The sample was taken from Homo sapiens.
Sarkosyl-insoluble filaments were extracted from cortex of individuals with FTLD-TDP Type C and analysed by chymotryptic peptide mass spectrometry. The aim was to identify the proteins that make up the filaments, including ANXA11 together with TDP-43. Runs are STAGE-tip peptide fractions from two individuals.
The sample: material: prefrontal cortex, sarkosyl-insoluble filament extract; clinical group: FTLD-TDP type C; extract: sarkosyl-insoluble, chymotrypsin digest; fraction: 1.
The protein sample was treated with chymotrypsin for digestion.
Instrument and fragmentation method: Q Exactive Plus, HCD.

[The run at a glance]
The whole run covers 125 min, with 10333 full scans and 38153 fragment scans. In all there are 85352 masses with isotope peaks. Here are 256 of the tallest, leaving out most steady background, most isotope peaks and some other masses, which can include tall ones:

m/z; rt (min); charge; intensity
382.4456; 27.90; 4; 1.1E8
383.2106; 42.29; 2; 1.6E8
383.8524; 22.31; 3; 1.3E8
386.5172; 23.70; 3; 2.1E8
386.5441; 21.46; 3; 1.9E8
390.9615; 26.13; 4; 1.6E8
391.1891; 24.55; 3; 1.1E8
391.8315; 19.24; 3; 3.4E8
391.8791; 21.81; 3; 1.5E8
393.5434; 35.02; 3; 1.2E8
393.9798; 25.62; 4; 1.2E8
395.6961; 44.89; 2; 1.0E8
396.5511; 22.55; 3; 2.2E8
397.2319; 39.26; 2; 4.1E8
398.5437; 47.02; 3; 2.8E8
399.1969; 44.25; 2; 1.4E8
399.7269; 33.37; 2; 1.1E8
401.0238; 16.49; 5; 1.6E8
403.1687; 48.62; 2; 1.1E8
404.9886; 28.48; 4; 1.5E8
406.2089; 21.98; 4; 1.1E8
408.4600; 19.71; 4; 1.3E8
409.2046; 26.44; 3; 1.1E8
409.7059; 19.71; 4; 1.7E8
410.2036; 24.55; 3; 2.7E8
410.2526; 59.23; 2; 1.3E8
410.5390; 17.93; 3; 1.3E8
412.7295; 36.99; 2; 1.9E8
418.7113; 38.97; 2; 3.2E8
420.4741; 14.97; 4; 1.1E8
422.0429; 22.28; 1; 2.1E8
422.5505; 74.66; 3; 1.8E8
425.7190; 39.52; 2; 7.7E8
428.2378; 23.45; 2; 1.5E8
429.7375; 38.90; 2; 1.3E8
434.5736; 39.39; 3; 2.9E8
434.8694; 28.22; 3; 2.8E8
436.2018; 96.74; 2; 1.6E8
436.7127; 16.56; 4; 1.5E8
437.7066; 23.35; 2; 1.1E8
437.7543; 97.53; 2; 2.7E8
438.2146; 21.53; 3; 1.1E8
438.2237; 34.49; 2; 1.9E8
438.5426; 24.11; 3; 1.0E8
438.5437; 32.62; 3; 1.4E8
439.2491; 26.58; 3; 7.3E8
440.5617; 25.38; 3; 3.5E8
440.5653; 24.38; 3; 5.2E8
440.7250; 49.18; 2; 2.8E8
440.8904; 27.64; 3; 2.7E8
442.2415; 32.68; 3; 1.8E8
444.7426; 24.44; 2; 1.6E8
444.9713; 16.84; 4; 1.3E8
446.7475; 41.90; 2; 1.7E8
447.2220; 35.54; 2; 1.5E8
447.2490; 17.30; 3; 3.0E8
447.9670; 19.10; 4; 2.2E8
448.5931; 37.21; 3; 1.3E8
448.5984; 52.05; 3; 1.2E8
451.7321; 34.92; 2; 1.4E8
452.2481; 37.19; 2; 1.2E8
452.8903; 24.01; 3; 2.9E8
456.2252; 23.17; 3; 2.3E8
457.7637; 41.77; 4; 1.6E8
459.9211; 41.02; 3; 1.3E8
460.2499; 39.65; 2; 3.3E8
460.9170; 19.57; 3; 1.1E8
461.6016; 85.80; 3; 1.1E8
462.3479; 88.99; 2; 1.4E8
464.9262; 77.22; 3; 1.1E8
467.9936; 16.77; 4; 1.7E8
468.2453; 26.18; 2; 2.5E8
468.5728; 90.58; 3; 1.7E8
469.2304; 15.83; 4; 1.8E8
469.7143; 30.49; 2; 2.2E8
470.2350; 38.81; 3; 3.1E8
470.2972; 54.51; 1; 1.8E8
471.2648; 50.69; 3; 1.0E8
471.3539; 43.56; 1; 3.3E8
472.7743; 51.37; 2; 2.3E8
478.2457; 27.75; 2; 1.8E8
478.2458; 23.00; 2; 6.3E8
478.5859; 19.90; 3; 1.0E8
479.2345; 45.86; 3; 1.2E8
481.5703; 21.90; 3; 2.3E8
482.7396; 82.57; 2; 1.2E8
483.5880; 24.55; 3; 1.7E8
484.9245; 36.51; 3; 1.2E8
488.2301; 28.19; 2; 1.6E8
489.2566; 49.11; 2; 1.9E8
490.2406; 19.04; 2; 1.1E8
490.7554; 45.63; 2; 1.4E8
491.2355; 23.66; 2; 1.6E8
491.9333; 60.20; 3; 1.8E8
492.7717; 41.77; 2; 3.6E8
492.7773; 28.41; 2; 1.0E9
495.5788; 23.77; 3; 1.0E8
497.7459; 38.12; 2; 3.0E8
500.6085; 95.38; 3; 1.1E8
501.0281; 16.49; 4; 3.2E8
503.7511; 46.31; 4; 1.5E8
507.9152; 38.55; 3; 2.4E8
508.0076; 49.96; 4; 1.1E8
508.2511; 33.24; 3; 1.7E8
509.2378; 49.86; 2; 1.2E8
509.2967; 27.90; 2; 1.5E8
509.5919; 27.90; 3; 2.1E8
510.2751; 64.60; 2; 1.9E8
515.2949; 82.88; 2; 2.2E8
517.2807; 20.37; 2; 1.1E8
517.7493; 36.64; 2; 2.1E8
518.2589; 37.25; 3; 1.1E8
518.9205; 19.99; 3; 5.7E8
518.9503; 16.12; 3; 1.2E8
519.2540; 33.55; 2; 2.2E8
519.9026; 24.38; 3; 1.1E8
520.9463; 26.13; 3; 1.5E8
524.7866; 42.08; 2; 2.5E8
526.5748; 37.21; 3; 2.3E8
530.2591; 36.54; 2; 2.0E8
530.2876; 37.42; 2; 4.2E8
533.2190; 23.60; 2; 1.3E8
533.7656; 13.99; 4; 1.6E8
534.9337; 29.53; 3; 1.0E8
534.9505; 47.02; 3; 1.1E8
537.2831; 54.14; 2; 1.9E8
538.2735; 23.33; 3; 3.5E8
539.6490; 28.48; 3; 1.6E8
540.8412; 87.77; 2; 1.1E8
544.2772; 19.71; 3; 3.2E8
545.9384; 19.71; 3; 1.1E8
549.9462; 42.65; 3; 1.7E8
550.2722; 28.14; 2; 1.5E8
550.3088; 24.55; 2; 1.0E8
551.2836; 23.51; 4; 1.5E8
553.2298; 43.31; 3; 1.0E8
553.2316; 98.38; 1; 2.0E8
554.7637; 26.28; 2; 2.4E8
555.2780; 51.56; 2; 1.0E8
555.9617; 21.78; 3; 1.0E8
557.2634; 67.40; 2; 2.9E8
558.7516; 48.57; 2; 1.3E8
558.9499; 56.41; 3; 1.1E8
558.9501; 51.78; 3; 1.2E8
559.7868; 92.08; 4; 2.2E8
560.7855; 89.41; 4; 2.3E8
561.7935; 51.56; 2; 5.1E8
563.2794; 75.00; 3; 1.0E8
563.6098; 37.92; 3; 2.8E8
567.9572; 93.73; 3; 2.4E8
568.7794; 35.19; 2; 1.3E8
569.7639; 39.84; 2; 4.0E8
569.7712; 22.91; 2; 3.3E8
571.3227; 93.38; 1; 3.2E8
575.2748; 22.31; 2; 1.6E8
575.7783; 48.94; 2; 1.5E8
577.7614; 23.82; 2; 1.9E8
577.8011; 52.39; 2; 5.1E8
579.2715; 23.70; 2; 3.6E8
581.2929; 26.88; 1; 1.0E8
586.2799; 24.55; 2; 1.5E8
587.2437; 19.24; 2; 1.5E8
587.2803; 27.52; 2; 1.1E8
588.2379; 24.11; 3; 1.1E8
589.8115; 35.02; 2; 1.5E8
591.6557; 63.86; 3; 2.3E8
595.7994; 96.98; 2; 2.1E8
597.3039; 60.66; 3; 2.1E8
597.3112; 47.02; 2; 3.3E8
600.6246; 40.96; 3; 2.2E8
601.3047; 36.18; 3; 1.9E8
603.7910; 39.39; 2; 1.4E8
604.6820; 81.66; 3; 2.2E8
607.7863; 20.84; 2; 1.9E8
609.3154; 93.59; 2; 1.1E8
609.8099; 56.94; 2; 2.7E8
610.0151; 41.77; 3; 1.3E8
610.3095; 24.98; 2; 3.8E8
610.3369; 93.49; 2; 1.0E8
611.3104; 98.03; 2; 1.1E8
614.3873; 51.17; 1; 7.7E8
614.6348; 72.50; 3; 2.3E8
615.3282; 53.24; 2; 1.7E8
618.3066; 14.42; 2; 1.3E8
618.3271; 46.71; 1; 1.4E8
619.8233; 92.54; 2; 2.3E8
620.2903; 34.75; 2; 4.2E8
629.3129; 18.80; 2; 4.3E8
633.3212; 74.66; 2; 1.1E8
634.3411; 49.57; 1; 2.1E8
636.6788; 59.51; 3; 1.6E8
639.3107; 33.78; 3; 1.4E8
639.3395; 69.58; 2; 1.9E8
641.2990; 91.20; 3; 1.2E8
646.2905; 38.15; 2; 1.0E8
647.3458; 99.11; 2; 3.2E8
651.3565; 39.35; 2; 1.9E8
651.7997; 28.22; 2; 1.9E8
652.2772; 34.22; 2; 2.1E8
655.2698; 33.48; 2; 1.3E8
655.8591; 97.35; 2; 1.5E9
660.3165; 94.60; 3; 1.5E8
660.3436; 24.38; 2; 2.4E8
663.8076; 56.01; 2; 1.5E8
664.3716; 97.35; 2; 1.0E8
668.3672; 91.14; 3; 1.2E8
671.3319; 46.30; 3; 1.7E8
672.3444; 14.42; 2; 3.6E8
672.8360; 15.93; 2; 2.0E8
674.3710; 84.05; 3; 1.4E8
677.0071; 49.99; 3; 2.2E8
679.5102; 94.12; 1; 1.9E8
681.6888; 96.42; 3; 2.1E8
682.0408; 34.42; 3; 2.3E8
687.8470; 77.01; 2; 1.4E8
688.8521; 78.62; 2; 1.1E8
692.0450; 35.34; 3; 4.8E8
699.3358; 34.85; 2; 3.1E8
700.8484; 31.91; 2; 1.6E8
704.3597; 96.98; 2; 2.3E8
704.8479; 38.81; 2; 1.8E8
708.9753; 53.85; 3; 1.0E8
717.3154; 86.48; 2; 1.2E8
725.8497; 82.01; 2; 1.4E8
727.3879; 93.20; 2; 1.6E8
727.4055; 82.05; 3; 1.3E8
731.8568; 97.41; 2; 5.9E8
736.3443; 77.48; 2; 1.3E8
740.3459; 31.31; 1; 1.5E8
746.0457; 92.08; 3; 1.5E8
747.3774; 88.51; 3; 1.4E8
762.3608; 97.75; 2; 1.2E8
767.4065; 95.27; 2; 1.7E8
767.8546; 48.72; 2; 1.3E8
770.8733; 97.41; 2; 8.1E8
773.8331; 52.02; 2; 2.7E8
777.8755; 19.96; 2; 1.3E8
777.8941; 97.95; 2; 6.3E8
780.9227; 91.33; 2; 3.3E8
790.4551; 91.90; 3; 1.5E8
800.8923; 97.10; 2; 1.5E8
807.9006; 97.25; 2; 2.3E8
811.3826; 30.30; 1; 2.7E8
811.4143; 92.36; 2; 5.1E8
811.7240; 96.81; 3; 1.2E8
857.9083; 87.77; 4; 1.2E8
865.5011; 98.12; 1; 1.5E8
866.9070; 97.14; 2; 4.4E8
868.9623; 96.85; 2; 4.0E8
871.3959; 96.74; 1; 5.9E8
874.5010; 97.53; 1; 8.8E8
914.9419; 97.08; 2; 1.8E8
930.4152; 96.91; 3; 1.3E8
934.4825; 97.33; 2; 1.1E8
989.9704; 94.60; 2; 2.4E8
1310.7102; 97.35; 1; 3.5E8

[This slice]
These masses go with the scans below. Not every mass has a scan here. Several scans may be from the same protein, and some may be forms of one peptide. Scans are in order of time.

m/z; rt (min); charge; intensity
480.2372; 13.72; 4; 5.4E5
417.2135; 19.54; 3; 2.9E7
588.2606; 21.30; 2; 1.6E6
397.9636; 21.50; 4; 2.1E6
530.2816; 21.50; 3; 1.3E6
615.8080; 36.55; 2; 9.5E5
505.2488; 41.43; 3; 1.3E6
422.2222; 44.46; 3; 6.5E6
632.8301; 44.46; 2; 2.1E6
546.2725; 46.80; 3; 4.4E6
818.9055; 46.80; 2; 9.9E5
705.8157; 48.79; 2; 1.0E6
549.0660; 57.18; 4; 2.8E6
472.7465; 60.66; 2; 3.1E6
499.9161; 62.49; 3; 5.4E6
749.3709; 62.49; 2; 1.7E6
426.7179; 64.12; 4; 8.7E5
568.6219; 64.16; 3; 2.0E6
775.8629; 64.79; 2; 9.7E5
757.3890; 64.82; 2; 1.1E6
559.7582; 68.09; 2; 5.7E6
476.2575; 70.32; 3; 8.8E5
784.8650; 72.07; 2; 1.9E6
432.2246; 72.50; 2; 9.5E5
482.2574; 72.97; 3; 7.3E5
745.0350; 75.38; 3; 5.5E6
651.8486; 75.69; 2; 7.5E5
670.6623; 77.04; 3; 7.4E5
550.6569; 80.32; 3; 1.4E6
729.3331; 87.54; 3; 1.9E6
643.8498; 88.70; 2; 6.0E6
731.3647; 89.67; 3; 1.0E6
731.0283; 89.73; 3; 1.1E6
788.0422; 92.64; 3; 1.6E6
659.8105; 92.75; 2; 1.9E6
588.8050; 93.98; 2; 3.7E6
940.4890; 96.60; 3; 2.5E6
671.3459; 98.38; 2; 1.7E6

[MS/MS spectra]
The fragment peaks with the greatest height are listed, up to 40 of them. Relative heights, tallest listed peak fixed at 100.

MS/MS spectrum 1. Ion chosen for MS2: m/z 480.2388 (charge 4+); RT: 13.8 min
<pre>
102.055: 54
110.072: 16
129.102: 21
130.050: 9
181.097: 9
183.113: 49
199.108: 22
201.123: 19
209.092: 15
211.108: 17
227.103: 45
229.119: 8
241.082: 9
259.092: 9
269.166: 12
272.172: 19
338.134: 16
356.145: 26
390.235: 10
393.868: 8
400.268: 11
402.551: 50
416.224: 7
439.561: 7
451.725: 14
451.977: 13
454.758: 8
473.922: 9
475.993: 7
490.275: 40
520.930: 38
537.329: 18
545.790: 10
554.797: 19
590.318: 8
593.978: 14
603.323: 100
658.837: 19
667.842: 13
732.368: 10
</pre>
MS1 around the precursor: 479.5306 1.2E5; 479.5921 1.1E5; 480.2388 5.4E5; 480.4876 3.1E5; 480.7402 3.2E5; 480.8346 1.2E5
Suggested sequence: EVEPEEPEAENKHKPR - 99%
From: Lon protease homolog, mitochondrial (LONP1, P36776)
Peak labels: a1 (102.06); immonium H (110.07); internal-EP-CO (199.11); a2 (201.12); internal-EP-H2O (209.09); b2-H2O (211.11); internal-EP (227.10); b2 (229.12); internal-EE-H2O (241.08); internal-EE (259.09); y4^2+ (269.17); y2 (272.17); internal-EPE-H2O (338.13); internal-EPE (356.15); y6^2+ (390.24); y3 (400.27); y10^3+ (402.55); y7^2+ (454.76); y8^2+ (490.28); y13^3+ (520.93); y4 (537.33); y9-H2O^2+ (545.79); y9^2+ (554.80); y10^2+ (603.32); y11-H2O^2+ (658.84); y11^2+ (667.84); y12^2+ (732.37)

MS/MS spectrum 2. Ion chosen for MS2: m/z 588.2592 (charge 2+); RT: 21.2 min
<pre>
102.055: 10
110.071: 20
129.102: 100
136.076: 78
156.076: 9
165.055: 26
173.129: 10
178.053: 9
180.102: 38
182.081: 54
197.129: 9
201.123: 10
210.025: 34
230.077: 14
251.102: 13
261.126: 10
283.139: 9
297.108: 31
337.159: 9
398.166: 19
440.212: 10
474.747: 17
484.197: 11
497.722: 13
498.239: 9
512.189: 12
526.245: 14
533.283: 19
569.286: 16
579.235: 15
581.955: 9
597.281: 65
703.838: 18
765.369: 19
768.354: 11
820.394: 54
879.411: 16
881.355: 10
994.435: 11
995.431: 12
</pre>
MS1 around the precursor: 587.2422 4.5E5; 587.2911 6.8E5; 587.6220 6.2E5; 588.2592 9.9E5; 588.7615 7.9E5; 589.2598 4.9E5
Suggested sequence: LM(+15.99)QHAPANDY - 99%
From: Lon protease homolog, mitochondrial (LONP1, P36776)
Peak labels: immonium H (110.07); immonium Y (136.08); y1 (182.08); b2-CH4SO (197.13); internal-ND (230.08); b2 (261.13); internal-PAN (283.14); y2 (297.11); internal-QHA (337.16); internal-PAND (398.17); b8^2+ (440.21); internal-M(+15.99)QHA (484.20); b9^2+ (497.72); b4 (526.25); b5-CH4SO (533.28); a5 (569.29); y5 (579.24); b5 (597.28); b7 (765.37); b8 (879.41); b9 (994.44); b9 iso1 (995.43)

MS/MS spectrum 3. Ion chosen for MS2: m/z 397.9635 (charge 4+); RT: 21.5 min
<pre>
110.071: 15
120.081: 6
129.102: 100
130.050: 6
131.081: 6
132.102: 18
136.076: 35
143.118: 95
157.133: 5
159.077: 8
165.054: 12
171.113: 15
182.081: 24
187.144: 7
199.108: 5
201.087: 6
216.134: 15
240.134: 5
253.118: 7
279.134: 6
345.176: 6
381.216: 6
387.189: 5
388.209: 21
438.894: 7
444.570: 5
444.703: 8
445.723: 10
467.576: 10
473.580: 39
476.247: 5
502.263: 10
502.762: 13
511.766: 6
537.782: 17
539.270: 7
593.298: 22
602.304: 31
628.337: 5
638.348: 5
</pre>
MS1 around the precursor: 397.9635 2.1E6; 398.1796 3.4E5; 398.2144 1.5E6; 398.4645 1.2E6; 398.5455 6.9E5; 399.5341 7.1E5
Suggested sequence: GLSKEAIDHEKKAY - 99%
From: Ribosomal protein S6 kinase alpha-1 (RPS6KA1, Q15418)
Peak labels: immonium H (110.07); immonium Y (136.08); a2 (143.12); b2 (171.11); y1 (182.08); internal-EA (201.09); internal-SK (216.13); b3-H2O (240.13); y2 (253.12); internal-SKE (345.18); y3 (381.22); y6^2+ (388.21); y11^3+ (444.57); y7^2+ (445.72); y12^3+ (473.58); b9^2+ (476.25); y8^2+ (502.26); y8^2+ iso1 (502.76); y9^2+ (537.78); y10-H2O^2+ (593.30); y10^2+ (602.30); y5 (638.35)

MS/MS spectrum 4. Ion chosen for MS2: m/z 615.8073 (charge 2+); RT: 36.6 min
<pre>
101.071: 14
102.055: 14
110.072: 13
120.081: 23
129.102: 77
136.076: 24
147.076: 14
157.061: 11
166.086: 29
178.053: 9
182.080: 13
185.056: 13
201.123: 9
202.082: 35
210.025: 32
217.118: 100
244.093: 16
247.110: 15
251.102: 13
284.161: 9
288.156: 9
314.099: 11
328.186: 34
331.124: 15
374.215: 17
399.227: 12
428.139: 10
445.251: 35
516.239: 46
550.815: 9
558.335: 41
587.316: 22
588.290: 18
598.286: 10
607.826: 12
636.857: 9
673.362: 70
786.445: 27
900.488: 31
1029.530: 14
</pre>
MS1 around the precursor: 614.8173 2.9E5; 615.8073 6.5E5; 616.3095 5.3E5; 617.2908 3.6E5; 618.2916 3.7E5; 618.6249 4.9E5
Suggested sequence: SNENLDLARAQ - 99%
From: Lon protease homolog, mitochondrial (LONP1, P36776)
Peak labels: immonium Q (101.07); immonium E (102.06); y1 (147.08); b2-NH3 (185.06); b2 (202.08); b3-NH3 (314.10); b3 (331.12); y3 (374.22); b4-NH3 (428.14); y4 (445.25); y5 (558.34); y6 (673.36); y7 (786.45); y8 (900.49); y9 (1029.53)

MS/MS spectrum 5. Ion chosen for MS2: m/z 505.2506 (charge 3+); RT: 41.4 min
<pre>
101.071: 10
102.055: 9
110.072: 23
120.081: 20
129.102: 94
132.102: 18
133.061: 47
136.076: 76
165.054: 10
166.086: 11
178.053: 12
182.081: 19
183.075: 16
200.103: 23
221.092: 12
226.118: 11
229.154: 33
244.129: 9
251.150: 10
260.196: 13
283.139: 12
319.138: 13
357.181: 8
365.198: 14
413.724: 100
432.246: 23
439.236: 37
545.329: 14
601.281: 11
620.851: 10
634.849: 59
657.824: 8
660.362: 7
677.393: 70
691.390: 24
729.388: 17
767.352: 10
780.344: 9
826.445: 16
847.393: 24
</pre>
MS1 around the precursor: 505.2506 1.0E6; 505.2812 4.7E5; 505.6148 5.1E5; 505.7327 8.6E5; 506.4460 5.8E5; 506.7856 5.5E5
Suggested sequence: AQIHEM(+15.99)QDLGDKL - 99%
From: Lon protease homolog, mitochondrial (LONP1, P36776)
Peak labels: immonium Q (101.07); immonium E (102.06); immonium H (110.07); y1 (132.10); b2-NH3 (183.08); b2 (200.10); y2 (260.20); y4 (432.25); y5 (545.33); y10^2+ (601.28); y11^2+ (657.82); y6 (660.36)

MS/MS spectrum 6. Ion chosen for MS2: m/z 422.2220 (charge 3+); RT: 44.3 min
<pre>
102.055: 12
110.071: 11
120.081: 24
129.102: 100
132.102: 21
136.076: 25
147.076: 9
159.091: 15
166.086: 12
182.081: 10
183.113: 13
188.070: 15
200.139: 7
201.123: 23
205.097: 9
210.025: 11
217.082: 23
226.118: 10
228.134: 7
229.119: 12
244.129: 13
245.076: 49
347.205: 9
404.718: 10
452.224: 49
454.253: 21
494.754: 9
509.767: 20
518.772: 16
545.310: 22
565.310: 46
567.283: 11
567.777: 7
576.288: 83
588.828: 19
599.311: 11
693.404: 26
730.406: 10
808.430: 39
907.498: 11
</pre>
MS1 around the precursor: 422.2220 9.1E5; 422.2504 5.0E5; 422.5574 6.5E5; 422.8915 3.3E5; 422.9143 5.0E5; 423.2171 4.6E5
Suggested sequence: IDEVDKIGRGY - 99%
From: Lon protease homolog, mitochondrial (LONP1, P36776)
Peak labels: immonium E (102.06); immonium Y (136.08); y1 (182.08); a2 (201.12); internal-DE-CO (217.08); b2 (229.12); internal-DK (244.13); internal-DE (245.08); y6^2+ (347.21); y7^2+ (404.72); y4 (452.22); y8^2+ (454.25); y9-H2O^2+ (509.77); y9^2+ (518.77); y5 (565.31); y10-H2O^2+ (567.28); y10-NH3^2+ (567.78); y10^2+ (576.29); y6 (693.40); y7 (808.43); y8 (907.50)

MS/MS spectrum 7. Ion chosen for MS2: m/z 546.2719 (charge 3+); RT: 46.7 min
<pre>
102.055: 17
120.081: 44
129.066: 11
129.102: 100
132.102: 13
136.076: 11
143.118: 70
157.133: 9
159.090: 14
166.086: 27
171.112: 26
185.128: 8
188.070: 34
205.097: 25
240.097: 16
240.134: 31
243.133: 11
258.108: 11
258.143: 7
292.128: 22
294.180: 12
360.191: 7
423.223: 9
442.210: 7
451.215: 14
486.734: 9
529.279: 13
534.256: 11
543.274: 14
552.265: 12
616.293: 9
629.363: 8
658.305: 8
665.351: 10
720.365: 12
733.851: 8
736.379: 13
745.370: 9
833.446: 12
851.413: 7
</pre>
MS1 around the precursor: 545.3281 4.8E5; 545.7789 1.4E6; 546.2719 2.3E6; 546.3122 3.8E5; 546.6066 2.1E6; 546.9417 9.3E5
Suggested sequence: GLEKDDKDAIEEKF - 99%
From: Lon protease homolog, mitochondrial (LONP1, P36776)
Peak labels: immonium E (102.06); immonium F (120.08); a2 (143.12); internal-AI-CO (157.13); y1 (166.09); b2 (171.11); internal-AI (185.13); internal-EK-H2O (240.13); internal-LE (243.13); internal-EK (258.14); y2 (294.18); y3 (423.22); b8-H2O^2+ (442.21); b8^2+ (451.22); b9^2+ (486.73); y4-H2O (534.26); b5 (543.27); y4 (552.27); b6 (658.31); y5 (665.35); y12^2+ (733.85); y6 (736.38); y7 (851.41)

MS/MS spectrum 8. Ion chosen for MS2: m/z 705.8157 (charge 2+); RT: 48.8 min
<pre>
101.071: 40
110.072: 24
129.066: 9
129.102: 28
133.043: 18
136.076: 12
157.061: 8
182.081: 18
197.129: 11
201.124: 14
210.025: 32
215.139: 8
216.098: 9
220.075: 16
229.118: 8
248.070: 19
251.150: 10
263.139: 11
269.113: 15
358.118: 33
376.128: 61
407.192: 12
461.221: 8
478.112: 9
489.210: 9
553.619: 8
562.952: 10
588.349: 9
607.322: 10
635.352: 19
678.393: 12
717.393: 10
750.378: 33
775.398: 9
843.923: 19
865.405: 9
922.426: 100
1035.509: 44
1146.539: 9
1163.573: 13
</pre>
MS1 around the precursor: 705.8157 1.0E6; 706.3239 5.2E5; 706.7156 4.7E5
Suggested sequence: C(+57.02)SQIGDDRPISY - 99%
From: U4/U6 small nuclear ribonucleoprotein Prp4 (PRPF4, O43172)
Peak labels: immonium Q (101.07); a1 (133.04); immonium Y (136.08); y1 (182.08); internal-IS (201.12); internal-SQ (216.10); a2 (220.08); b2 (248.07); y2 (269.11); b3-H2O (358.12); b3 (376.13); a4 (461.22); b4 (489.21); y5 (635.35); y6 (750.38); y7 (865.41); y8 (922.43); y9 (1035.51); y10-NH3 (1146.54); y10 (1163.57)

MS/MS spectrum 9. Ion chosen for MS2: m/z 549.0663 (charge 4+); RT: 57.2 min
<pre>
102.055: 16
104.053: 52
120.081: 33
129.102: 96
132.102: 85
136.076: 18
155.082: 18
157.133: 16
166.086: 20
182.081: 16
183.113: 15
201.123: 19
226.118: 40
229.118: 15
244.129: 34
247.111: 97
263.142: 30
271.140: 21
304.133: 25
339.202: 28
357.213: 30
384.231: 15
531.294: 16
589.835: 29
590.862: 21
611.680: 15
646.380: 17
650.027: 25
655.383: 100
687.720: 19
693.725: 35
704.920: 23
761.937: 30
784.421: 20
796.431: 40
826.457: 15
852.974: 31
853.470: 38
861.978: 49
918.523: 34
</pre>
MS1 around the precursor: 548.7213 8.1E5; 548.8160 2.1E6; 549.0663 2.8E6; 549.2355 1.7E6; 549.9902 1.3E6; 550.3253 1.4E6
Suggested sequence: IDKIAENVEEVKRKHSAIL with an M+1 precursor - 99%
From: Syntaxin-1A (STX1A, Q16623)
Peak labels: immonium E (102.06); y1 (132.10); a2 (201.12); b2 (229.12); internal-DK (244.13); b3-H2O (339.20); b3 (357.21); y10^2+ (590.86); y11-H2O^2+ (646.38); b17^3+ (650.03); y11^2+ (655.38); b18^3+ (687.72); y18^3+ (693.73); y12^2+ (704.92); y13^2+ (761.94); b7 (784.42); y14^2+ (826.46); y15-H2O^2+ (852.97); y15-NH3^2+ (853.47); y15^2+ (861.98); y16^2+ (918.52)

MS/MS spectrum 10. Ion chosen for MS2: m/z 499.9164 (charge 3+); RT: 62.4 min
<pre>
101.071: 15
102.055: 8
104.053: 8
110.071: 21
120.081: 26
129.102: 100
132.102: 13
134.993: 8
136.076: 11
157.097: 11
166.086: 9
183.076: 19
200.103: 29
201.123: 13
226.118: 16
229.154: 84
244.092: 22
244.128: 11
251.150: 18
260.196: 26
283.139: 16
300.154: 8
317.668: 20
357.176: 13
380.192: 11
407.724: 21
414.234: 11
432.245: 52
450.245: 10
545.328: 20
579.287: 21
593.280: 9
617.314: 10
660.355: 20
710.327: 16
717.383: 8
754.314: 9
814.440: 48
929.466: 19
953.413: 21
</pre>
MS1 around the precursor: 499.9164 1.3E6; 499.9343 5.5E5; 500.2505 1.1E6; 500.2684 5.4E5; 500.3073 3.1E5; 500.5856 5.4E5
Against scan 5, the neutral mass is about 16.00 Da lighter. The peaks in common include that scan's b2, y1, y2, y4, y5 and y6. Moved by the same mass, divided by the ion's charge: that scan's y10^2+ to 593.28.
Suggested sequence: AQIHEMQDLGDKL - 99%
From: Lon protease homolog, mitochondrial (LONP1, P36776)
Peak labels: immonium Q (101.07); immonium E (102.06); immonium M (104.05); immonium H (110.07); y1 (132.10); b2-NH3 (183.08); b2 (200.10); y2 (260.20); internal-QDL (357.18); internal-IHE (380.19); y4-H2O (414.23); y4 (432.25); b4 (450.25); y5 (545.33); b5 (579.29); y10^2+ (593.28); y6 (660.36); b6 (710.33); b8 (953.41)

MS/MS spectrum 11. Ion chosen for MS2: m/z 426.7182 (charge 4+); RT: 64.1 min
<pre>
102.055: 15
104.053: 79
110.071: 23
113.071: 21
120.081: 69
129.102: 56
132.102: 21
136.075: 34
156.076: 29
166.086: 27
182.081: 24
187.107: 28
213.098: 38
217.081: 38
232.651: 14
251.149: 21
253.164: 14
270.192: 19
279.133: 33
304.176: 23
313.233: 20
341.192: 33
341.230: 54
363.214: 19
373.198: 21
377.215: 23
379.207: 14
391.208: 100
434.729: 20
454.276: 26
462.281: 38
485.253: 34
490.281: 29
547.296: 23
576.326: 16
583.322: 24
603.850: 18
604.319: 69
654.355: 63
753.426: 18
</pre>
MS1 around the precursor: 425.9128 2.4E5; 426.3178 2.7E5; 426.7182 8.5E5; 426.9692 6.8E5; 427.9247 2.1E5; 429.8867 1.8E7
Suggested sequence: RFSVGGMTDVAEIKGH - 99%
From: Lon protease homolog, mitochondrial (LONP1, P36776)
Peak labels: immonium E (102.06); immonium M (104.05); immonium H (110.07); immonium F (120.08); y1 (156.08); internal-SV (187.11); y2 (213.10); internal-TD (217.08); b2 (304.18); y3 (341.19); a3 (363.21); b3-H2O (373.20); y7^2+ (377.22); b3 (391.21); y8^2+ (434.73); y4 (454.28); a4 (462.28); y9^2+ (485.25); b4 (490.28); b5 (547.30); a6 (576.33); y5 (583.32); b6 (604.32); y6 (654.36); y7 (753.43)

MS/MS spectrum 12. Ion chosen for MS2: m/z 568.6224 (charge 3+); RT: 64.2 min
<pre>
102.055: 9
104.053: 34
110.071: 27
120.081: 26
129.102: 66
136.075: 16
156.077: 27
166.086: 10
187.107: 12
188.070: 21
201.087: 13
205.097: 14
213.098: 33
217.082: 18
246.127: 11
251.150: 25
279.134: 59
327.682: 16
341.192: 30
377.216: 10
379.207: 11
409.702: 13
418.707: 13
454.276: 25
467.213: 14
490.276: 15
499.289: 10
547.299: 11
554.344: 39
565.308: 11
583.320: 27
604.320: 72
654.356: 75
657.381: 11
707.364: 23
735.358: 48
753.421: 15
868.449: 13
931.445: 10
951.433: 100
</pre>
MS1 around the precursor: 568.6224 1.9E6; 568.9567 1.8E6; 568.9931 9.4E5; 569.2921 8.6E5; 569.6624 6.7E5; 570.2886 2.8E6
Same neutral mass as scan 11, in a different charge state and at about the same time. Shared peaks include that scan's y1, y2, y3, y4, y5, y6, y7 and y7^2+.
Suggested sequence: RFSVGGMTDVAEIKGH - 99%
From: Lon protease homolog, mitochondrial (LONP1, P36776)
Peak labels: immonium E (102.06); immonium M (104.05); immonium H (110.07); immonium F (120.08); y1 (156.08); internal-SV (187.11); internal-AE (201.09); y2 (213.10); internal-TD (217.08); y6^2+ (327.68); y3 (341.19); y7^2+ (377.22); b8-H2O^2+ (409.70); b8^2+ (418.71); y4 (454.28); b9-H2O^2+ (467.21); b4 (490.28); b5 (547.30); y5-H2O (565.31); y5 (583.32); b6 (604.32); y6 (654.36); a7 (707.36); b7 (735.36); y7 (753.42); y8 (868.45); b9 (951.43)

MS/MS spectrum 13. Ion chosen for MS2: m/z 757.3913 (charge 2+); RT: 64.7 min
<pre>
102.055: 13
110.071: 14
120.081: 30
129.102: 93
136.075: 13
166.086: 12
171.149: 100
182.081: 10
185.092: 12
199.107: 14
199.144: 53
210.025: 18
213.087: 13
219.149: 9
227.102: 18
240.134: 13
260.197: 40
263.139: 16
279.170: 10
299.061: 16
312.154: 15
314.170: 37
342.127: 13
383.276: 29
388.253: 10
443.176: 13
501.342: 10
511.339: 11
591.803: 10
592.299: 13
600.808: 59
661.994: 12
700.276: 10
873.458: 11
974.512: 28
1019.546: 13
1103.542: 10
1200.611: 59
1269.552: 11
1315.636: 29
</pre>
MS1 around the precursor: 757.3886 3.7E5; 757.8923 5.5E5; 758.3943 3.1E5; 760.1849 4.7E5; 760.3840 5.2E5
Suggested sequence: VVDPETDEQLQKL - 99%
From: Na(+)/H(+) exchange regulatory cofactor NHE-RF1 (NHERF1, O14745)
Peak labels: immonium E (102.06); a2 (171.15); internal-DP-CO (185.09); internal-PE-CO (199.11); b2 (199.14); internal-DP (213.09); internal-PE (227.10); y2 (260.20); internal-VDP (312.15); b3 (314.17); internal-DPE (342.13); y3 (388.25); internal-DPET (443.18); y4 (501.34); y10-H2O^2+ (591.80); y10-NH3^2+ (592.30); y10^2+ (600.81); internal-PETDEQ (700.28); y7 (873.46); y8 (974.51); y10 (1200.61); y11 (1315.64)

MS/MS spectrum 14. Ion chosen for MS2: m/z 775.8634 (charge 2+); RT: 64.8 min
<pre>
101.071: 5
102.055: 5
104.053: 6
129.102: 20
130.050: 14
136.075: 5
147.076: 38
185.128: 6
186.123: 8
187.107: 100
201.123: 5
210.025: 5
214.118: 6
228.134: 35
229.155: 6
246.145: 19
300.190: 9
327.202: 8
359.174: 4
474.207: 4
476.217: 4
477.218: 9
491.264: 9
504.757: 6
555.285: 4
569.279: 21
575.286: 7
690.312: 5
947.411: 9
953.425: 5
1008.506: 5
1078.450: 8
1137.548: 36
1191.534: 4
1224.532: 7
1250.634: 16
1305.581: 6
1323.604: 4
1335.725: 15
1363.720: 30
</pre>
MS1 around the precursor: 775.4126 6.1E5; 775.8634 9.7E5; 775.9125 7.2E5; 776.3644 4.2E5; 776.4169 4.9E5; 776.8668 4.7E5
Suggested sequence: SMKEVDEQMLNVQ - 90%
Peak labels: immonium Q (101.07); immonium E (102.06); immonium M (104.05); y1-NH3 (130.05); y1 (147.08); y2-H2O (228.13); y2 (246.15); internal-LNV (327.20); internal-MLN (359.17); b8^2+ (474.21); b4 (476.22); b5 (575.29); b6 (690.31); b8 (947.41); b9 (1078.45); b10 (1191.53); b11 (1305.58)

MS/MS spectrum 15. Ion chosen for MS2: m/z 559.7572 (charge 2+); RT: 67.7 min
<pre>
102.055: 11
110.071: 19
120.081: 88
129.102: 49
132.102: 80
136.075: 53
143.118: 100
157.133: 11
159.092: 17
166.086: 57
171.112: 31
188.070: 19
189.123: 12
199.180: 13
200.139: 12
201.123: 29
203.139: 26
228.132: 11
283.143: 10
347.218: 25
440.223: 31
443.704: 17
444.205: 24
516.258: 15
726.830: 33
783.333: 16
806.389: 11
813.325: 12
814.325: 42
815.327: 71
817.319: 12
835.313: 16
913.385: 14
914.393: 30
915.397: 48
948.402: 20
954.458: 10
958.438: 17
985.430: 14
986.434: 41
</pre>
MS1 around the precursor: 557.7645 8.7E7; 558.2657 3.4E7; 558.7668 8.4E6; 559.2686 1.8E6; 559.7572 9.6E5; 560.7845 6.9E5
Suggested sequence: GLLDNHSSEF - 70%
From: Lon protease homolog, mitochondrial (LONP1, P36776), if the peptide is right
Peak labels: immonium E (102.06); immonium H (110.07); immonium F (120.08); a2 (143.12); y1 (166.09); b2 (171.11); b8-H2O (806.39); y7-H2O (817.32); y7 (835.31); y8 (948.40)

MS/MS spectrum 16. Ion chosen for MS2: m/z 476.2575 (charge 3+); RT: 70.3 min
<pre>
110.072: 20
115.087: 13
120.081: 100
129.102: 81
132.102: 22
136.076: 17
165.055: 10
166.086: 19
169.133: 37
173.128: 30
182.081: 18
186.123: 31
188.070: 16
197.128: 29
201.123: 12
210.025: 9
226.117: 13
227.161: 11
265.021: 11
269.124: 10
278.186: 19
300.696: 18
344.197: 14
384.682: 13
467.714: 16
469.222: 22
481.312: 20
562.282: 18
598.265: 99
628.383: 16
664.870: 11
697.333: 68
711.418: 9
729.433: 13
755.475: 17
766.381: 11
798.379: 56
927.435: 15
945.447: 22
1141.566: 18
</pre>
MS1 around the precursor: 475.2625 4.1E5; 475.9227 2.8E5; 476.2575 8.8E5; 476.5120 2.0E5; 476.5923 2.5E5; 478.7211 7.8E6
Suggested sequence: VGKPVFTVERMY with an M+1 precursor - 99%
From: Lon protease homolog, mitochondrial (LONP1, P36776)
Peak labels: immonium F (120.08); a2 (129.10); immonium Y (136.08); internal-PV-CO (169.13); internal-TV-CO (173.13); y1 (182.08); internal-GK (186.12); internal-PV (197.13); internal-TV (201.12); internal-PVF (344.20); y3 (469.22); b5 (481.31); y9-H2O^2+ (562.28); y4 (598.27); b6 (628.38); y5 (697.33); b7-H2O (711.42); b7 (729.43); y6 (798.38); y7-H2O (927.44); y7 (945.45); y9 (1141.57)

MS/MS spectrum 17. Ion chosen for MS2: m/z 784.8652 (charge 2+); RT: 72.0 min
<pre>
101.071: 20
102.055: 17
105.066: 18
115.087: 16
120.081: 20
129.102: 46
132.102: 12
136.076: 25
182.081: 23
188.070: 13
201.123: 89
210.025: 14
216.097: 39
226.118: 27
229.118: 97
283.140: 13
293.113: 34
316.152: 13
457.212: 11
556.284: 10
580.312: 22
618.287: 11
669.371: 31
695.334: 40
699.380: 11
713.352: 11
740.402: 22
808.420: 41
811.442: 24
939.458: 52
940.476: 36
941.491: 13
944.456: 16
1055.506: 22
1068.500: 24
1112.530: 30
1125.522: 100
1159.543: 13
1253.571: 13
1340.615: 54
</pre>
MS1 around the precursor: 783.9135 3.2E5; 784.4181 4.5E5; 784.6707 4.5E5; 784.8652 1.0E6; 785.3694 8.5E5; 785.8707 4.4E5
Suggested sequence: VESQGEMIDRIEY - 99%
From: Syntaxin-1A (STX1A, Q16623) (or a close relative)
Peak labels: immonium Q (101.07); immonium E (102.06); immonium Y (136.08); y1 (182.08); a2 (201.12); internal-SQ (216.10); b2 (229.12); y2-H2O (293.11); b3 (316.15); y4 (580.31); y10-H2O^2+ (618.29); y5 (695.33); y6 (808.42); y7 (939.46); y8 (1068.50); y9 (1125.52); y10 (1253.57); y11 (1340.62)

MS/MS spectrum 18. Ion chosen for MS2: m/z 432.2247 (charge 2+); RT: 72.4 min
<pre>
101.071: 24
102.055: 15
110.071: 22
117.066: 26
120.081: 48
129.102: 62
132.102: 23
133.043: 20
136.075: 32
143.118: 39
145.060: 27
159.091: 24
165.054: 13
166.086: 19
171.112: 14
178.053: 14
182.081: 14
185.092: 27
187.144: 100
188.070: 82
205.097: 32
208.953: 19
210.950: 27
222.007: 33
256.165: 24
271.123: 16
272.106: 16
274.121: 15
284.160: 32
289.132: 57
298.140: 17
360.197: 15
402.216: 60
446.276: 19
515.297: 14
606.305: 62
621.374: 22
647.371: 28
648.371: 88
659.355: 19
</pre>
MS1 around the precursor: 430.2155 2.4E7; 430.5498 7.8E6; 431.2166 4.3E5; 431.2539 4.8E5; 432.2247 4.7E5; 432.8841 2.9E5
Suggested sequence: SGLC(+57.02)KLW - 90%
From: U4/U6 small nuclear ribonucleoprotein Prp4 (PRPF4, O43172)
Peak labels: a2 (117.07); immonium C(cam) (133.04); b2 (145.06); immonium W (159.09); y1 (205.10); y5^2+ (360.20); y3 (446.28); y4 (606.31); b6 (659.36)

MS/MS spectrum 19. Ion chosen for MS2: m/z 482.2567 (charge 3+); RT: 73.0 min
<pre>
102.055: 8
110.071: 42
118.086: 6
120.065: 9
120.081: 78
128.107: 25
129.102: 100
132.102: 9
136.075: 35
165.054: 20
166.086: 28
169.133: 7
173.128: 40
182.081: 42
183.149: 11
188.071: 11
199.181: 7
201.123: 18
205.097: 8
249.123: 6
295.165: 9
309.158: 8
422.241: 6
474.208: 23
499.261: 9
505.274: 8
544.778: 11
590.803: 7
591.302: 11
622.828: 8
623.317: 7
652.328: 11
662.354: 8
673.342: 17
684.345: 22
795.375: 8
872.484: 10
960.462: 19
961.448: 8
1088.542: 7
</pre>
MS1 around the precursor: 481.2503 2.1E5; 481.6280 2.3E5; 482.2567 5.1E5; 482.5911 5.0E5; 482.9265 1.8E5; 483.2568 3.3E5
Suggested sequence: VTGVKFEPIHGNF - 99%
From: U4/U6 small nuclear ribonucleoprotein Prp4 (PRPF4, O43172)
Peak labels: immonium E (102.06); immonium H (110.07); immonium F (120.08); y1 (166.09); a2 (173.13); b2 (201.12); y4 (474.21); y9^2+ (544.78); y11^2+ (622.83); y12^2+ (673.34); y6 (684.35); y7-H2O (795.38); y8 (960.46); y9 (1088.54)

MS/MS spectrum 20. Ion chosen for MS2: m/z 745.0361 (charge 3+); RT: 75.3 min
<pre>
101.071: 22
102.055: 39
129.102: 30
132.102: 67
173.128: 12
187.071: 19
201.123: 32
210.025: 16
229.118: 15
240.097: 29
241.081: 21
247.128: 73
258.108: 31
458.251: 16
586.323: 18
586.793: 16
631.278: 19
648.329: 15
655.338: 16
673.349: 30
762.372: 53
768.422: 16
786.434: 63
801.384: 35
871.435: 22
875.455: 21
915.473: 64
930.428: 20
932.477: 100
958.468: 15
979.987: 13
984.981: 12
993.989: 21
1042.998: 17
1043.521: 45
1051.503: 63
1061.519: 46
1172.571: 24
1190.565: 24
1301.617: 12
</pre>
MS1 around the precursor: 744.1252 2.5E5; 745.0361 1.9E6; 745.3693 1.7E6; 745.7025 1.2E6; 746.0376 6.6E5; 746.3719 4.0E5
Suggested sequence: KSIEQSIEQEEGLNRSSADL - 99%
From: Syntaxin-1A (STX1A, Q16623)
Peak labels: immonium Q (101.07); immonium E (102.06); y1 (132.10); internal-SI-CO (173.13); internal-EG (187.07); internal-SI (201.12); y2-H2O (229.12); internal-EQ-H2O (240.10); y2 (247.13); internal-EQ (258.11); b5 (586.32); b10^2+ (586.79); y6 (648.33); b6-H2O (655.34); b6 (673.35); y7 (762.37); b7-H2O (768.42); b7 (786.43); b15^2+ (871.44); y8 (875.46); b8 (915.47); y9 (932.48); b17^2+ (958.47); b18-H2O^2+ (984.98); b18^2+ (993.99); b19^2+ (1051.50); y10 (1061.52); b10 (1172.57); y11 (1190.57); b11 (1301.62)

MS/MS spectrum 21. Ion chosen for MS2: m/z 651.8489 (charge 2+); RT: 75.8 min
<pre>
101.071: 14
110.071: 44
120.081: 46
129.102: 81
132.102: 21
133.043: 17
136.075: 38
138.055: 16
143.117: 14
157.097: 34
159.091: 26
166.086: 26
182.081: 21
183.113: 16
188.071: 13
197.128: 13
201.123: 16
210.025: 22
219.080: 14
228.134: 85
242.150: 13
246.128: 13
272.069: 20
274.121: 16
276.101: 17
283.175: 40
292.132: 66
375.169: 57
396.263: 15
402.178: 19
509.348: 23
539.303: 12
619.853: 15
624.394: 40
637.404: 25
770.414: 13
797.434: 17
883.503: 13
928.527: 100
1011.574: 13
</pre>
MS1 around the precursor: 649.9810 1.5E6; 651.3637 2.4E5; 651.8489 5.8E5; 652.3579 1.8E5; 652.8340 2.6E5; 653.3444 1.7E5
Suggested sequence: VGAM(+15.99)PGKIIQC(+57.02)L - 99%
From: Lon protease homolog, mitochondrial (LONP1, P36776)
Peak labels: immonium Q (101.07); a2 (129.10); y1 (132.10); immonium C(cam) (133.04); b2 (157.10); internal-AM(+15.99) (219.08); b3 (228.13); internal-IQ (242.15); y2-H2O (274.12); internal-GAM(+15.99) (276.10); internal-PGK (283.18); y2 (292.13); b4 (375.17); y3-H2O (402.18); p-CH4SO^2+ (619.85); internal-PGKIIQ (637.40); b8 (770.41); b9 (883.50); y8 (928.53); b10 (1011.57)

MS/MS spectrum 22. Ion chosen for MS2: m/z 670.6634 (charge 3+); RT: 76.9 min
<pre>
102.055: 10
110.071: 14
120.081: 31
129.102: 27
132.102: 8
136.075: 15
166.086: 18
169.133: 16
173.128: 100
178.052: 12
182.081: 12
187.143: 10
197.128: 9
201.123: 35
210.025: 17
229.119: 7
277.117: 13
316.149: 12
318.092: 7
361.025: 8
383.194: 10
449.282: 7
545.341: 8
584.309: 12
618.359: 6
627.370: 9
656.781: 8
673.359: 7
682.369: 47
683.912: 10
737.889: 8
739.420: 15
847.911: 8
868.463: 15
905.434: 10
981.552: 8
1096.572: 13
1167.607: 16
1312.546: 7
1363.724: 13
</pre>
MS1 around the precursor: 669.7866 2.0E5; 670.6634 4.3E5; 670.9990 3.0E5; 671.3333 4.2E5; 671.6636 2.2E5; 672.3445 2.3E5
Suggested sequence: SLDSDEPVADIEGHTVRVA - 99%
From: U4/U6 small nuclear ribonucleoprotein Prp4 (PRPF4, O43172)
Peak labels: immonium E (102.06); immonium H (110.07); internal-PV-CO (169.13); a2 (173.13); internal-PV (197.13); b2 (201.12); internal-LD (229.12); b3 (316.15); internal-DSD (318.09); internal-PVAD (383.19); y5 (545.34); y11^2+ (584.31); y13-H2O^2+ (673.36); y13^2+ (682.37); y14-H2O^2+ (737.89); y7 (739.42); y16^2+ (847.91); y8 (868.46); y17^2+ (905.43); y9 (981.55); y10 (1096.57); y11 (1167.61); y13 (1363.72)

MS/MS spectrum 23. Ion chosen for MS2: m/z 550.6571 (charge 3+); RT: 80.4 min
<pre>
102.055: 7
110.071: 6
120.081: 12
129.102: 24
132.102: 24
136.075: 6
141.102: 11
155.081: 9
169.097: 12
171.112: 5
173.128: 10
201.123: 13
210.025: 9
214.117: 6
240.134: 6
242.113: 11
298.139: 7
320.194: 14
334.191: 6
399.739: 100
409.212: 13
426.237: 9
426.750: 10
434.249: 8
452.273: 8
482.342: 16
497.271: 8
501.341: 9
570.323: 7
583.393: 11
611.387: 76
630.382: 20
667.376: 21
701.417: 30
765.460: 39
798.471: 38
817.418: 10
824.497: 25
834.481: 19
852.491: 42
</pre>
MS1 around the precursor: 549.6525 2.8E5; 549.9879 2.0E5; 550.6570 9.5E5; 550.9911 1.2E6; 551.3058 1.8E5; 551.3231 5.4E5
Suggested sequence: IRLVEPGSPAEKAGLL - 99%
From: Na(+)/H(+) exchange regulatory cofactor NHE-RF1 (NHERF1, O14745)
Peak labels: immonium E (102.06); y1 (132.10); internal-PA-CO (141.10); internal-PG (155.08); internal-PA (169.10); internal-GL (171.11); internal-PGS (242.11); internal-PAE (298.14); y8^2+ (399.74); internal-PAEK (426.24); b8^2+ (426.75); y9-H2O^2+ (434.25); b4 (482.34); internal-PAEKA (497.27); y5 (501.34); a5 (583.39); b5 (611.39); y6 (630.38); y7 (701.42); b7 (765.46); y8 (798.47); a8 (824.50); b8-H2O (834.48); b8 (852.49)

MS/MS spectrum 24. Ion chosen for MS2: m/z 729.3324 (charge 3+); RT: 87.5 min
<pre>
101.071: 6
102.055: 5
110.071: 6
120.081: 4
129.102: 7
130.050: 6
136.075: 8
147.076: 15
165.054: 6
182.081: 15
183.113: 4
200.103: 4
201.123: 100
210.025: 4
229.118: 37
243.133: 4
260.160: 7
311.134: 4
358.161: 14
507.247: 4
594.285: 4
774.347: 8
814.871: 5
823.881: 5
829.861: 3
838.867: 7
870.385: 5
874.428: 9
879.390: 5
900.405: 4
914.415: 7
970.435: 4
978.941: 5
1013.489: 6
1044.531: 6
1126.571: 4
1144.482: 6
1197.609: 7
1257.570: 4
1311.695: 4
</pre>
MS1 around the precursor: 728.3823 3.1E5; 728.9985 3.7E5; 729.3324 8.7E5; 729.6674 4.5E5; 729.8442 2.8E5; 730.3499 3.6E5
Suggested sequence: DLEAQEEILHQEGHSMGVY with an M+1 precursor - 90%
From: U4/U6 small nuclear ribonucleoprotein Prp4 (PRPF4, O43172)
Peak labels: immonium Q (101.07); immonium E (102.06); immonium H (110.07); immonium Y (136.08); y1 (182.08); internal-AQ (200.10); a2 (201.12); b2 (229.12); internal-LE (243.13); b3 (358.16); y14^2+ (814.87); y15-NH3^2+ (870.39); y16^2+ (914.42); y17-NH3^2+ (970.44); y17^2+ (978.94); y10 (1144.48); y11 (1257.57)

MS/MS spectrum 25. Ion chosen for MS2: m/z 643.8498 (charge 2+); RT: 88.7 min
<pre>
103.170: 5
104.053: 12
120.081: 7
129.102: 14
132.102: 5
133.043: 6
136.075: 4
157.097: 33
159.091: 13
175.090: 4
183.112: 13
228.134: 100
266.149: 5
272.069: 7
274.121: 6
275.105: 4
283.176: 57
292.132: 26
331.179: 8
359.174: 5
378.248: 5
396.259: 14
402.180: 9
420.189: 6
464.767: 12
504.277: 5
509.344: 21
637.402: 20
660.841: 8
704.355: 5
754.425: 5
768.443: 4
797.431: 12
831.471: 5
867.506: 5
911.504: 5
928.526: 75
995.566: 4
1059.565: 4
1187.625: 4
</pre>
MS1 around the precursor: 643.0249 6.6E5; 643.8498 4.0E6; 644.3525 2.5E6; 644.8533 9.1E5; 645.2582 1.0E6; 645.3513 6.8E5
Relative to scan 21, this peptide measures about 16.00 Da lighter. Shared peaks include scan 21's b2, b3, y1, y2 and y8. Shifted by that mass: scan 21's b4 to 359.17, b8 to 754.43, b9 to 867.51, b10 to 995.57.
Suggested sequence: VGAMPGKIIQC(+57.02)L - 99%
From: Lon protease homolog, mitochondrial (LONP1, P36776)
Peak labels: immonium M (104.05); a2 (129.10); y1 (132.10); immonium C(cam) (133.04); b2 (157.10); b3 (228.13); y2-H2O (274.12); internal-PGK (283.18); y2 (292.13); a4 (331.18); b4 (359.17); internal-PGKI (396.26); y3-H2O (402.18); y3 (420.19); y8^2+ (464.77); internal-PGKII (509.34); internal-PGKIIQ (637.40); b8 (754.43); y7 (831.47); b9 (867.51); y8-NH3 (911.50); y8 (928.53); b10 (995.57); y9 (1059.57); y11 (1187.63)

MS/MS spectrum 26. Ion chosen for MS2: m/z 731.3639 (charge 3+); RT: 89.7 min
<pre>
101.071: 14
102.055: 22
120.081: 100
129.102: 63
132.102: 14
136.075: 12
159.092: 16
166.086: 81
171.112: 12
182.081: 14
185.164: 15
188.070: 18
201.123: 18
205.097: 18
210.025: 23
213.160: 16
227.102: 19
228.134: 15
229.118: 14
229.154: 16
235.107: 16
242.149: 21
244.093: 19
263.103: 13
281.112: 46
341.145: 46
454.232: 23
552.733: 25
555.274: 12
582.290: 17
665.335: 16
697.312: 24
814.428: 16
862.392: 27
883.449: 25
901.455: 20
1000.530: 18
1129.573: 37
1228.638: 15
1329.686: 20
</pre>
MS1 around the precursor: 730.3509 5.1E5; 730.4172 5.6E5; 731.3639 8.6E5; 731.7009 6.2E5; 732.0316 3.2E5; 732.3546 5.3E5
Suggested sequence: KIVSGEAESVEVTPENLQDF with an M+1 precursor - 90%
From: Lon protease homolog, mitochondrial (LONP1, P36776)
Peak labels: immonium Q (101.07); immonium E (102.06); immonium F (120.08); y1 (166.09); internal-IV-CO (185.16); internal-VT (201.12); internal-IV (213.16); internal-PE (227.10); internal-NL (228.13); internal-VE (229.12); internal-LQ (242.15); internal-EN (244.09); y2-H2O (263.10); y2 (281.11); internal-PEN (341.15); internal-PENL (454.23); internal-PENLQ (582.29); internal-PENLQD (697.31); b8 (814.43); y7 (862.39); b9-H2O (883.45); b9 (901.46); b10 (1000.53); b11 (1129.57); b12 (1228.64); b13 (1329.69)

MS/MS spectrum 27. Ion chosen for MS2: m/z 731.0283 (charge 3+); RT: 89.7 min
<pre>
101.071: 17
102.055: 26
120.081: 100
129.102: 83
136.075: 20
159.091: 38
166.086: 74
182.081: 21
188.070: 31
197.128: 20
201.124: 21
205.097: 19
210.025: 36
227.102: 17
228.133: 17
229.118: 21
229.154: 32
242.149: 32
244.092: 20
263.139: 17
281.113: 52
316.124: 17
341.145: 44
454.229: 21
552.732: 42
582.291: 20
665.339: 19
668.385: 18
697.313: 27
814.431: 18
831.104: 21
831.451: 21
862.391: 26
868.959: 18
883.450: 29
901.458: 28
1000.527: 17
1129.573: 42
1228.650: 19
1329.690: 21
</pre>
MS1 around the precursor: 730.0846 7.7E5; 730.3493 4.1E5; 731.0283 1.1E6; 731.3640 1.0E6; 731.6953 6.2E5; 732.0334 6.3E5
Suggested sequence: KIVSGEAESVEVTPENLQDF - 90%
From: Lon protease homolog, mitochondrial (LONP1, P36776)
Peak labels: immonium Q (101.07); immonium E (102.06); immonium F (120.08); y1 (166.09); y2 (281.11); internal-PEN (341.15); internal-PENL (454.23); internal-PENLQ (582.29); b13^2+ (665.34); internal-PENLQD (697.31); b8 (814.43); y7 (862.39); b9-H2O (883.45); b9 (901.46); b10 (1000.53); b11 (1129.57); b12 (1228.65); b13 (1329.69)

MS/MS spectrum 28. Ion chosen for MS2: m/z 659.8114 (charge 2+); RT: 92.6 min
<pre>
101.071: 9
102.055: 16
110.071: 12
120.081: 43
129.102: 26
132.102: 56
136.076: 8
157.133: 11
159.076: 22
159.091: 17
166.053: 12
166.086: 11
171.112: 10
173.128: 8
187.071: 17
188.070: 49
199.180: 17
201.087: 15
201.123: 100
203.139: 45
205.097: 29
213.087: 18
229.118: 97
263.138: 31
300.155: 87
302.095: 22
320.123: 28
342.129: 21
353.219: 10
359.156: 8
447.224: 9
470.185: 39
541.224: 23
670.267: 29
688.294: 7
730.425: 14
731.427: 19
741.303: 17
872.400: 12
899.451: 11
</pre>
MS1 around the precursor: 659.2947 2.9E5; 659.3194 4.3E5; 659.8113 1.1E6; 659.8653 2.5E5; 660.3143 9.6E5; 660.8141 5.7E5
Suggested sequence: DIAFPDEQAEAL - 90%
From: Lon protease homolog, mitochondrial (LONP1, P36776)
Peak labels: immonium Q (101.07); immonium E (102.06); immonium F (120.08); y1 (132.10); internal-AE (201.09); a2 (201.12); y2 (203.14); internal-PD (213.09); b2 (229.12); b3 (300.16); internal-PDE (342.13); b4 (447.22); internal-PDEQ (470.19); internal-PDEQA (541.22); internal-PDEQAE (670.27); y8 (872.40)

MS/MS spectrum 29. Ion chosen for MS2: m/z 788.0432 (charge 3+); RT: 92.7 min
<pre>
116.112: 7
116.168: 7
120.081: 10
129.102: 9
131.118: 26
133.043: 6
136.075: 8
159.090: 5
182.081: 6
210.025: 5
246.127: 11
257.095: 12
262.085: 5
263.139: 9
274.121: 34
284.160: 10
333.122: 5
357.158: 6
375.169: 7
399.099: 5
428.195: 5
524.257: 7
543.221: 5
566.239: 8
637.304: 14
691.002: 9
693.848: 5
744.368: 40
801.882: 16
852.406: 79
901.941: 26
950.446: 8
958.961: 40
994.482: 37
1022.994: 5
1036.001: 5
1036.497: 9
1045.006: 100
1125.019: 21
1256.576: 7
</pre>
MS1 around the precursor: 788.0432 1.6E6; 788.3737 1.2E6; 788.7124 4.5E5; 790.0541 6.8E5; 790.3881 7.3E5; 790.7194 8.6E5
Suggested sequence: IC(+57.02)TANVTDTIPEPLRDRMEM - 99%
From: Lon protease homolog, mitochondrial (LONP1, P36776)
Peak labels: immonium C(cam) (133.04); a2 (246.13); internal-C(+57.02)T (262.09); b2 (274.12); internal-C(+57.02)TA (333.12); b3-H2O (357.16); b3 (375.17); b4-H2O (428.20); y8^2+ (524.26); b5-NH3 (543.22); y4 (566.24); y10^2+ (637.30); y11^2+ (693.85); y12^2+ (744.37); y13^2+ (801.88); y14^2+ (852.41); y15^2+ (901.94); y7 (950.45); y16^2+ (958.96); y17^2+ (994.48); y18-H2O^2+ (1036.00); y18-NH3^2+ (1036.50); y18^2+ (1045.01); y19^2+ (1125.02); y10-NH3 (1256.58)

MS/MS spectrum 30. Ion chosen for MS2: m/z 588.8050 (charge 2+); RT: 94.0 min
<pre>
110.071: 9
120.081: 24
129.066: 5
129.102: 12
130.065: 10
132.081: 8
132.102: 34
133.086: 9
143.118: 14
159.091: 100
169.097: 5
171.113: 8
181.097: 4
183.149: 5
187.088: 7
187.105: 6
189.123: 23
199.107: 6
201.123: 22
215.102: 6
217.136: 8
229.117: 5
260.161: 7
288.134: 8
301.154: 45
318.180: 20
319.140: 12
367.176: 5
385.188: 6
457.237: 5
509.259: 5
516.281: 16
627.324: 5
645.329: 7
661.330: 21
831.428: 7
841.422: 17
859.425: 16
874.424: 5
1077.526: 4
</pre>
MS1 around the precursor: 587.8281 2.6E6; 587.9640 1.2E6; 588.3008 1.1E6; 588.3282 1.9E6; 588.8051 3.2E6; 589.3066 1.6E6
Suggested sequence: VDNKGFPTWL - 99%
From: Ezrin (EZR, P15311)
Peak labels: immonium F (120.08); y1 (132.10); immonium W (159.09); internal-PT-CO (171.11); internal-PT-H2O (181.10); a2 (187.11); internal-PT (199.11); b2 (215.10); internal-TW (288.13); a3 (301.15); y2 (318.18); internal-PTW-H2O (367.18); internal-PTW (385.19); b4 (457.24); y4 (516.28); b6 (661.33); b8-H2O (841.42); b8 (859.43); y9 (1077.53)

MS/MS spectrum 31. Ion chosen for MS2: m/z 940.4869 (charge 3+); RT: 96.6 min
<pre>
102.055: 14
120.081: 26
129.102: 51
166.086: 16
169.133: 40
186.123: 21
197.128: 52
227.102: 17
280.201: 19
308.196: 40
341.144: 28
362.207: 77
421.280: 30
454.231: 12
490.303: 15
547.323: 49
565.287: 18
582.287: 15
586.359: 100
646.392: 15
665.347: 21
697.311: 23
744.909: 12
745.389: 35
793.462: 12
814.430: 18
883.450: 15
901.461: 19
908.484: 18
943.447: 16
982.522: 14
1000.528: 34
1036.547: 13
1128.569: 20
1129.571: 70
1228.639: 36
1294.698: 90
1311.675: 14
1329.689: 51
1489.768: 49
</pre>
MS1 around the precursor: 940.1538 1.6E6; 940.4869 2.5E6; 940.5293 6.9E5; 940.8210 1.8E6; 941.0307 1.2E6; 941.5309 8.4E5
Suggested sequence: KIVSGEAESVEVTPENLQDFVGKPVF with an M+1 precursor - 99%
From: Lon protease homolog, mitochondrial (LONP1, P36776)
Peak labels: immonium E (102.06); immonium F (120.08); y1 (166.09); internal-PV-CO (169.13); internal-GK (186.12); internal-PV (197.13); internal-PE (227.10); internal-PEN (341.14); y3 (362.21); internal-PENL (454.23); y4 (490.30); y5 (547.32); b11^2+ (565.29); internal-PENLQ (582.29); y6 (646.39); b13^2+ (665.35); internal-PENLQD (697.31); y13^2+ (745.39); y7 (793.46); b8 (814.43); b9-H2O (883.45); b9 (901.46); y8 (908.48); b10-H2O (982.52); b10 (1000.53); y9 (1036.55); b11 (1129.57); b12 (1228.64); b13-H2O (1311.68); b13 (1329.69); y13 (1489.77)

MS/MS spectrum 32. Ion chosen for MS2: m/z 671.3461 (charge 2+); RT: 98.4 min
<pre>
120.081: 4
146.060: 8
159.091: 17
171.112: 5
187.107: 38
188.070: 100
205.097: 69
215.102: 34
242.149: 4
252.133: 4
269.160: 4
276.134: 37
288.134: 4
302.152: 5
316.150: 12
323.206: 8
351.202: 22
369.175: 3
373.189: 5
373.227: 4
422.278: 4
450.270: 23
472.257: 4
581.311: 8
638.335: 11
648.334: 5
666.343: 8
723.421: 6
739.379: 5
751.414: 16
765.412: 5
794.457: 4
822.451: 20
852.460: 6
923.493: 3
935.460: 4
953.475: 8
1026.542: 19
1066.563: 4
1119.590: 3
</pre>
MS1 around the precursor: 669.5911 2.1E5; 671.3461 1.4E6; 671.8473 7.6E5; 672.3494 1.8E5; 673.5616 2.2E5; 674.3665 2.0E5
Suggested sequence: DVTPPGVVMGLAW - 99%
From: Lon protease homolog, mitochondrial (LONP1, P36776)
Peak labels: immonium W (159.09); internal-GL (171.11); a2 (187.11); y1 (205.10); b2 (215.10); internal-GLA (242.15); internal-PPG (252.13); y2 (276.13); internal-MGL (302.15); b3 (316.15); internal-PPGV (351.20); internal-MGLA (373.19); internal-PPGVV (450.27); internal-PPGVVM (581.31); b7-H2O (648.33); b7 (666.34); b8 (765.41); b10-H2O (935.46); b10 (953.48); y10 (1026.54); b11 (1066.56); b12-H2O (1119.59)

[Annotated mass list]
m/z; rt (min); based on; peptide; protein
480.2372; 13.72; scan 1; EVEPEEPEAENKHKPR; LONP1
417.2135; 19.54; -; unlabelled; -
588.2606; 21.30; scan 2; LM(+15.99)QHAPANDY; LONP1
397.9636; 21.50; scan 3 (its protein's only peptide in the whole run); GLSKEAIDHEKKAY; RPS6KA1 (rests on one peptide)
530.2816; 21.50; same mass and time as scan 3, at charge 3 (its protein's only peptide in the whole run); GLSKEAIDHEKKAY; RPS6KA1 (rests on one peptide)
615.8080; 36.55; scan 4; SNENLDLARAQ; LONP1
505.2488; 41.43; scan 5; AQIHEM(+15.99)QDLGDKL; LONP1
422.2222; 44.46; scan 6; IDEVDKIGRGY; LONP1
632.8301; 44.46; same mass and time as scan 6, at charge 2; IDEVDKIGRGY; LONP1
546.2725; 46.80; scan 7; GLEKDDKDAIEEKF; LONP1
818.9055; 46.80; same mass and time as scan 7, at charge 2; GLEKDDKDAIEEKF; LONP1
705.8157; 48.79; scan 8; C(+57.02)SQIGDDRPISY; PRPF4
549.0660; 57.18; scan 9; IDKIAENVEEVKRKHSAIL with an M+1 precursor; STX1A
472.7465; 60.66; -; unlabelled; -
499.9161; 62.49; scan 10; AQIHEMQDLGDKL; LONP1
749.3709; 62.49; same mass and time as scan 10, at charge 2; AQIHEMQDLGDKL; LONP1
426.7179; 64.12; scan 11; RFSVGGMTDVAEIKGH; LONP1
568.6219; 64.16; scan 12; RFSVGGMTDVAEIKGH; LONP1
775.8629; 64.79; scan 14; SMKEVDEQMLNVQ; -
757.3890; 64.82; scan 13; VVDPETDEQLQKL; NHERF1
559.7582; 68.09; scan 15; GLLDNHSSEF (uncertain); LONP1, if the peptide is right
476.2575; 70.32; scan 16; VGKPVFTVERMY with an M+1 precursor; LONP1
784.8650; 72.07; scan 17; VESQGEMIDRIEY; STX1A (or a close relative)
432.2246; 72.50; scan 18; SGLC(+57.02)KLW; PRPF4
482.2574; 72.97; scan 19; VTGVKFEPIHGNF; PRPF4
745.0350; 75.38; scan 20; KSIEQSIEQEEGLNRSSADL; STX1A
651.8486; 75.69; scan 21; VGAM(+15.99)PGKIIQC(+57.02)L; LONP1
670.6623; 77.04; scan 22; SLDSDEPVADIEGHTVRVA; PRPF4
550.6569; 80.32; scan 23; IRLVEPGSPAEKAGLL; NHERF1
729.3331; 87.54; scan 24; DLEAQEEILHQEGHSMGVY with an M+1 precursor; PRPF4
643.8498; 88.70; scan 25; VGAMPGKIIQC(+57.02)L; LONP1
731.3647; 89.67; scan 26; KIVSGEAESVEVTPENLQDF with an M+1 precursor; LONP1
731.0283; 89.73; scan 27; KIVSGEAESVEVTPENLQDF; LONP1
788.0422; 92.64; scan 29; IC(+57.02)TANVTDTIPEPLRDRMEM; LONP1
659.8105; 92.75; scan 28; DIAFPDEQAEAL; LONP1
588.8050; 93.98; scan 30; VDNKGFPTWL; EZR
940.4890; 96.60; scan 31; KIVSGEAESVEVTPENLQDFVGKPVF with an M+1 precursor; LONP1
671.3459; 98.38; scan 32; DVTPPGVVMGLAW; LONP1

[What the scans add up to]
- Scans 1, 2, 4, 5, 6, 7, 10, 11, 12, 16, 21, 25, 26, 27, 28, 29, 31 and 32: 14 peptides of Lon protease homolog, mitochondrial (LONP1, P36776). These scans cover residues 192-204, 221-236, 408-421, 474-484, 546-561, 566-577, 589-599, 636-655, 726-770, 825-834 and 944-955 of its 959 residues. Scan 15 may belong here too.
- Scans 8, 18, 19, 22 and 24: 5 peptides of U4/U6 small nuclear ribonucleoprotein Prp4 (PRPF4, O43172). These scans cover residues 225-236, 252-258, 309-327, 351-369 and 452-464 of its 522 residues.
- Scans 9, 17 and 20: 3 peptides of Syntaxin-1A (STX1A, Q16623). These scans cover residues 44-62, 94-113 and 223-235 of its 288 residues. 1 of the peptides could also come from a close relative.
- Scans 13 and 23: 2 peptides of Na(+)/H(+) exchange regulatory cofactor NHE-RF1 (NHERF1, O14745). These scans cover residues 39-54 and 90-102 of its 358 residues.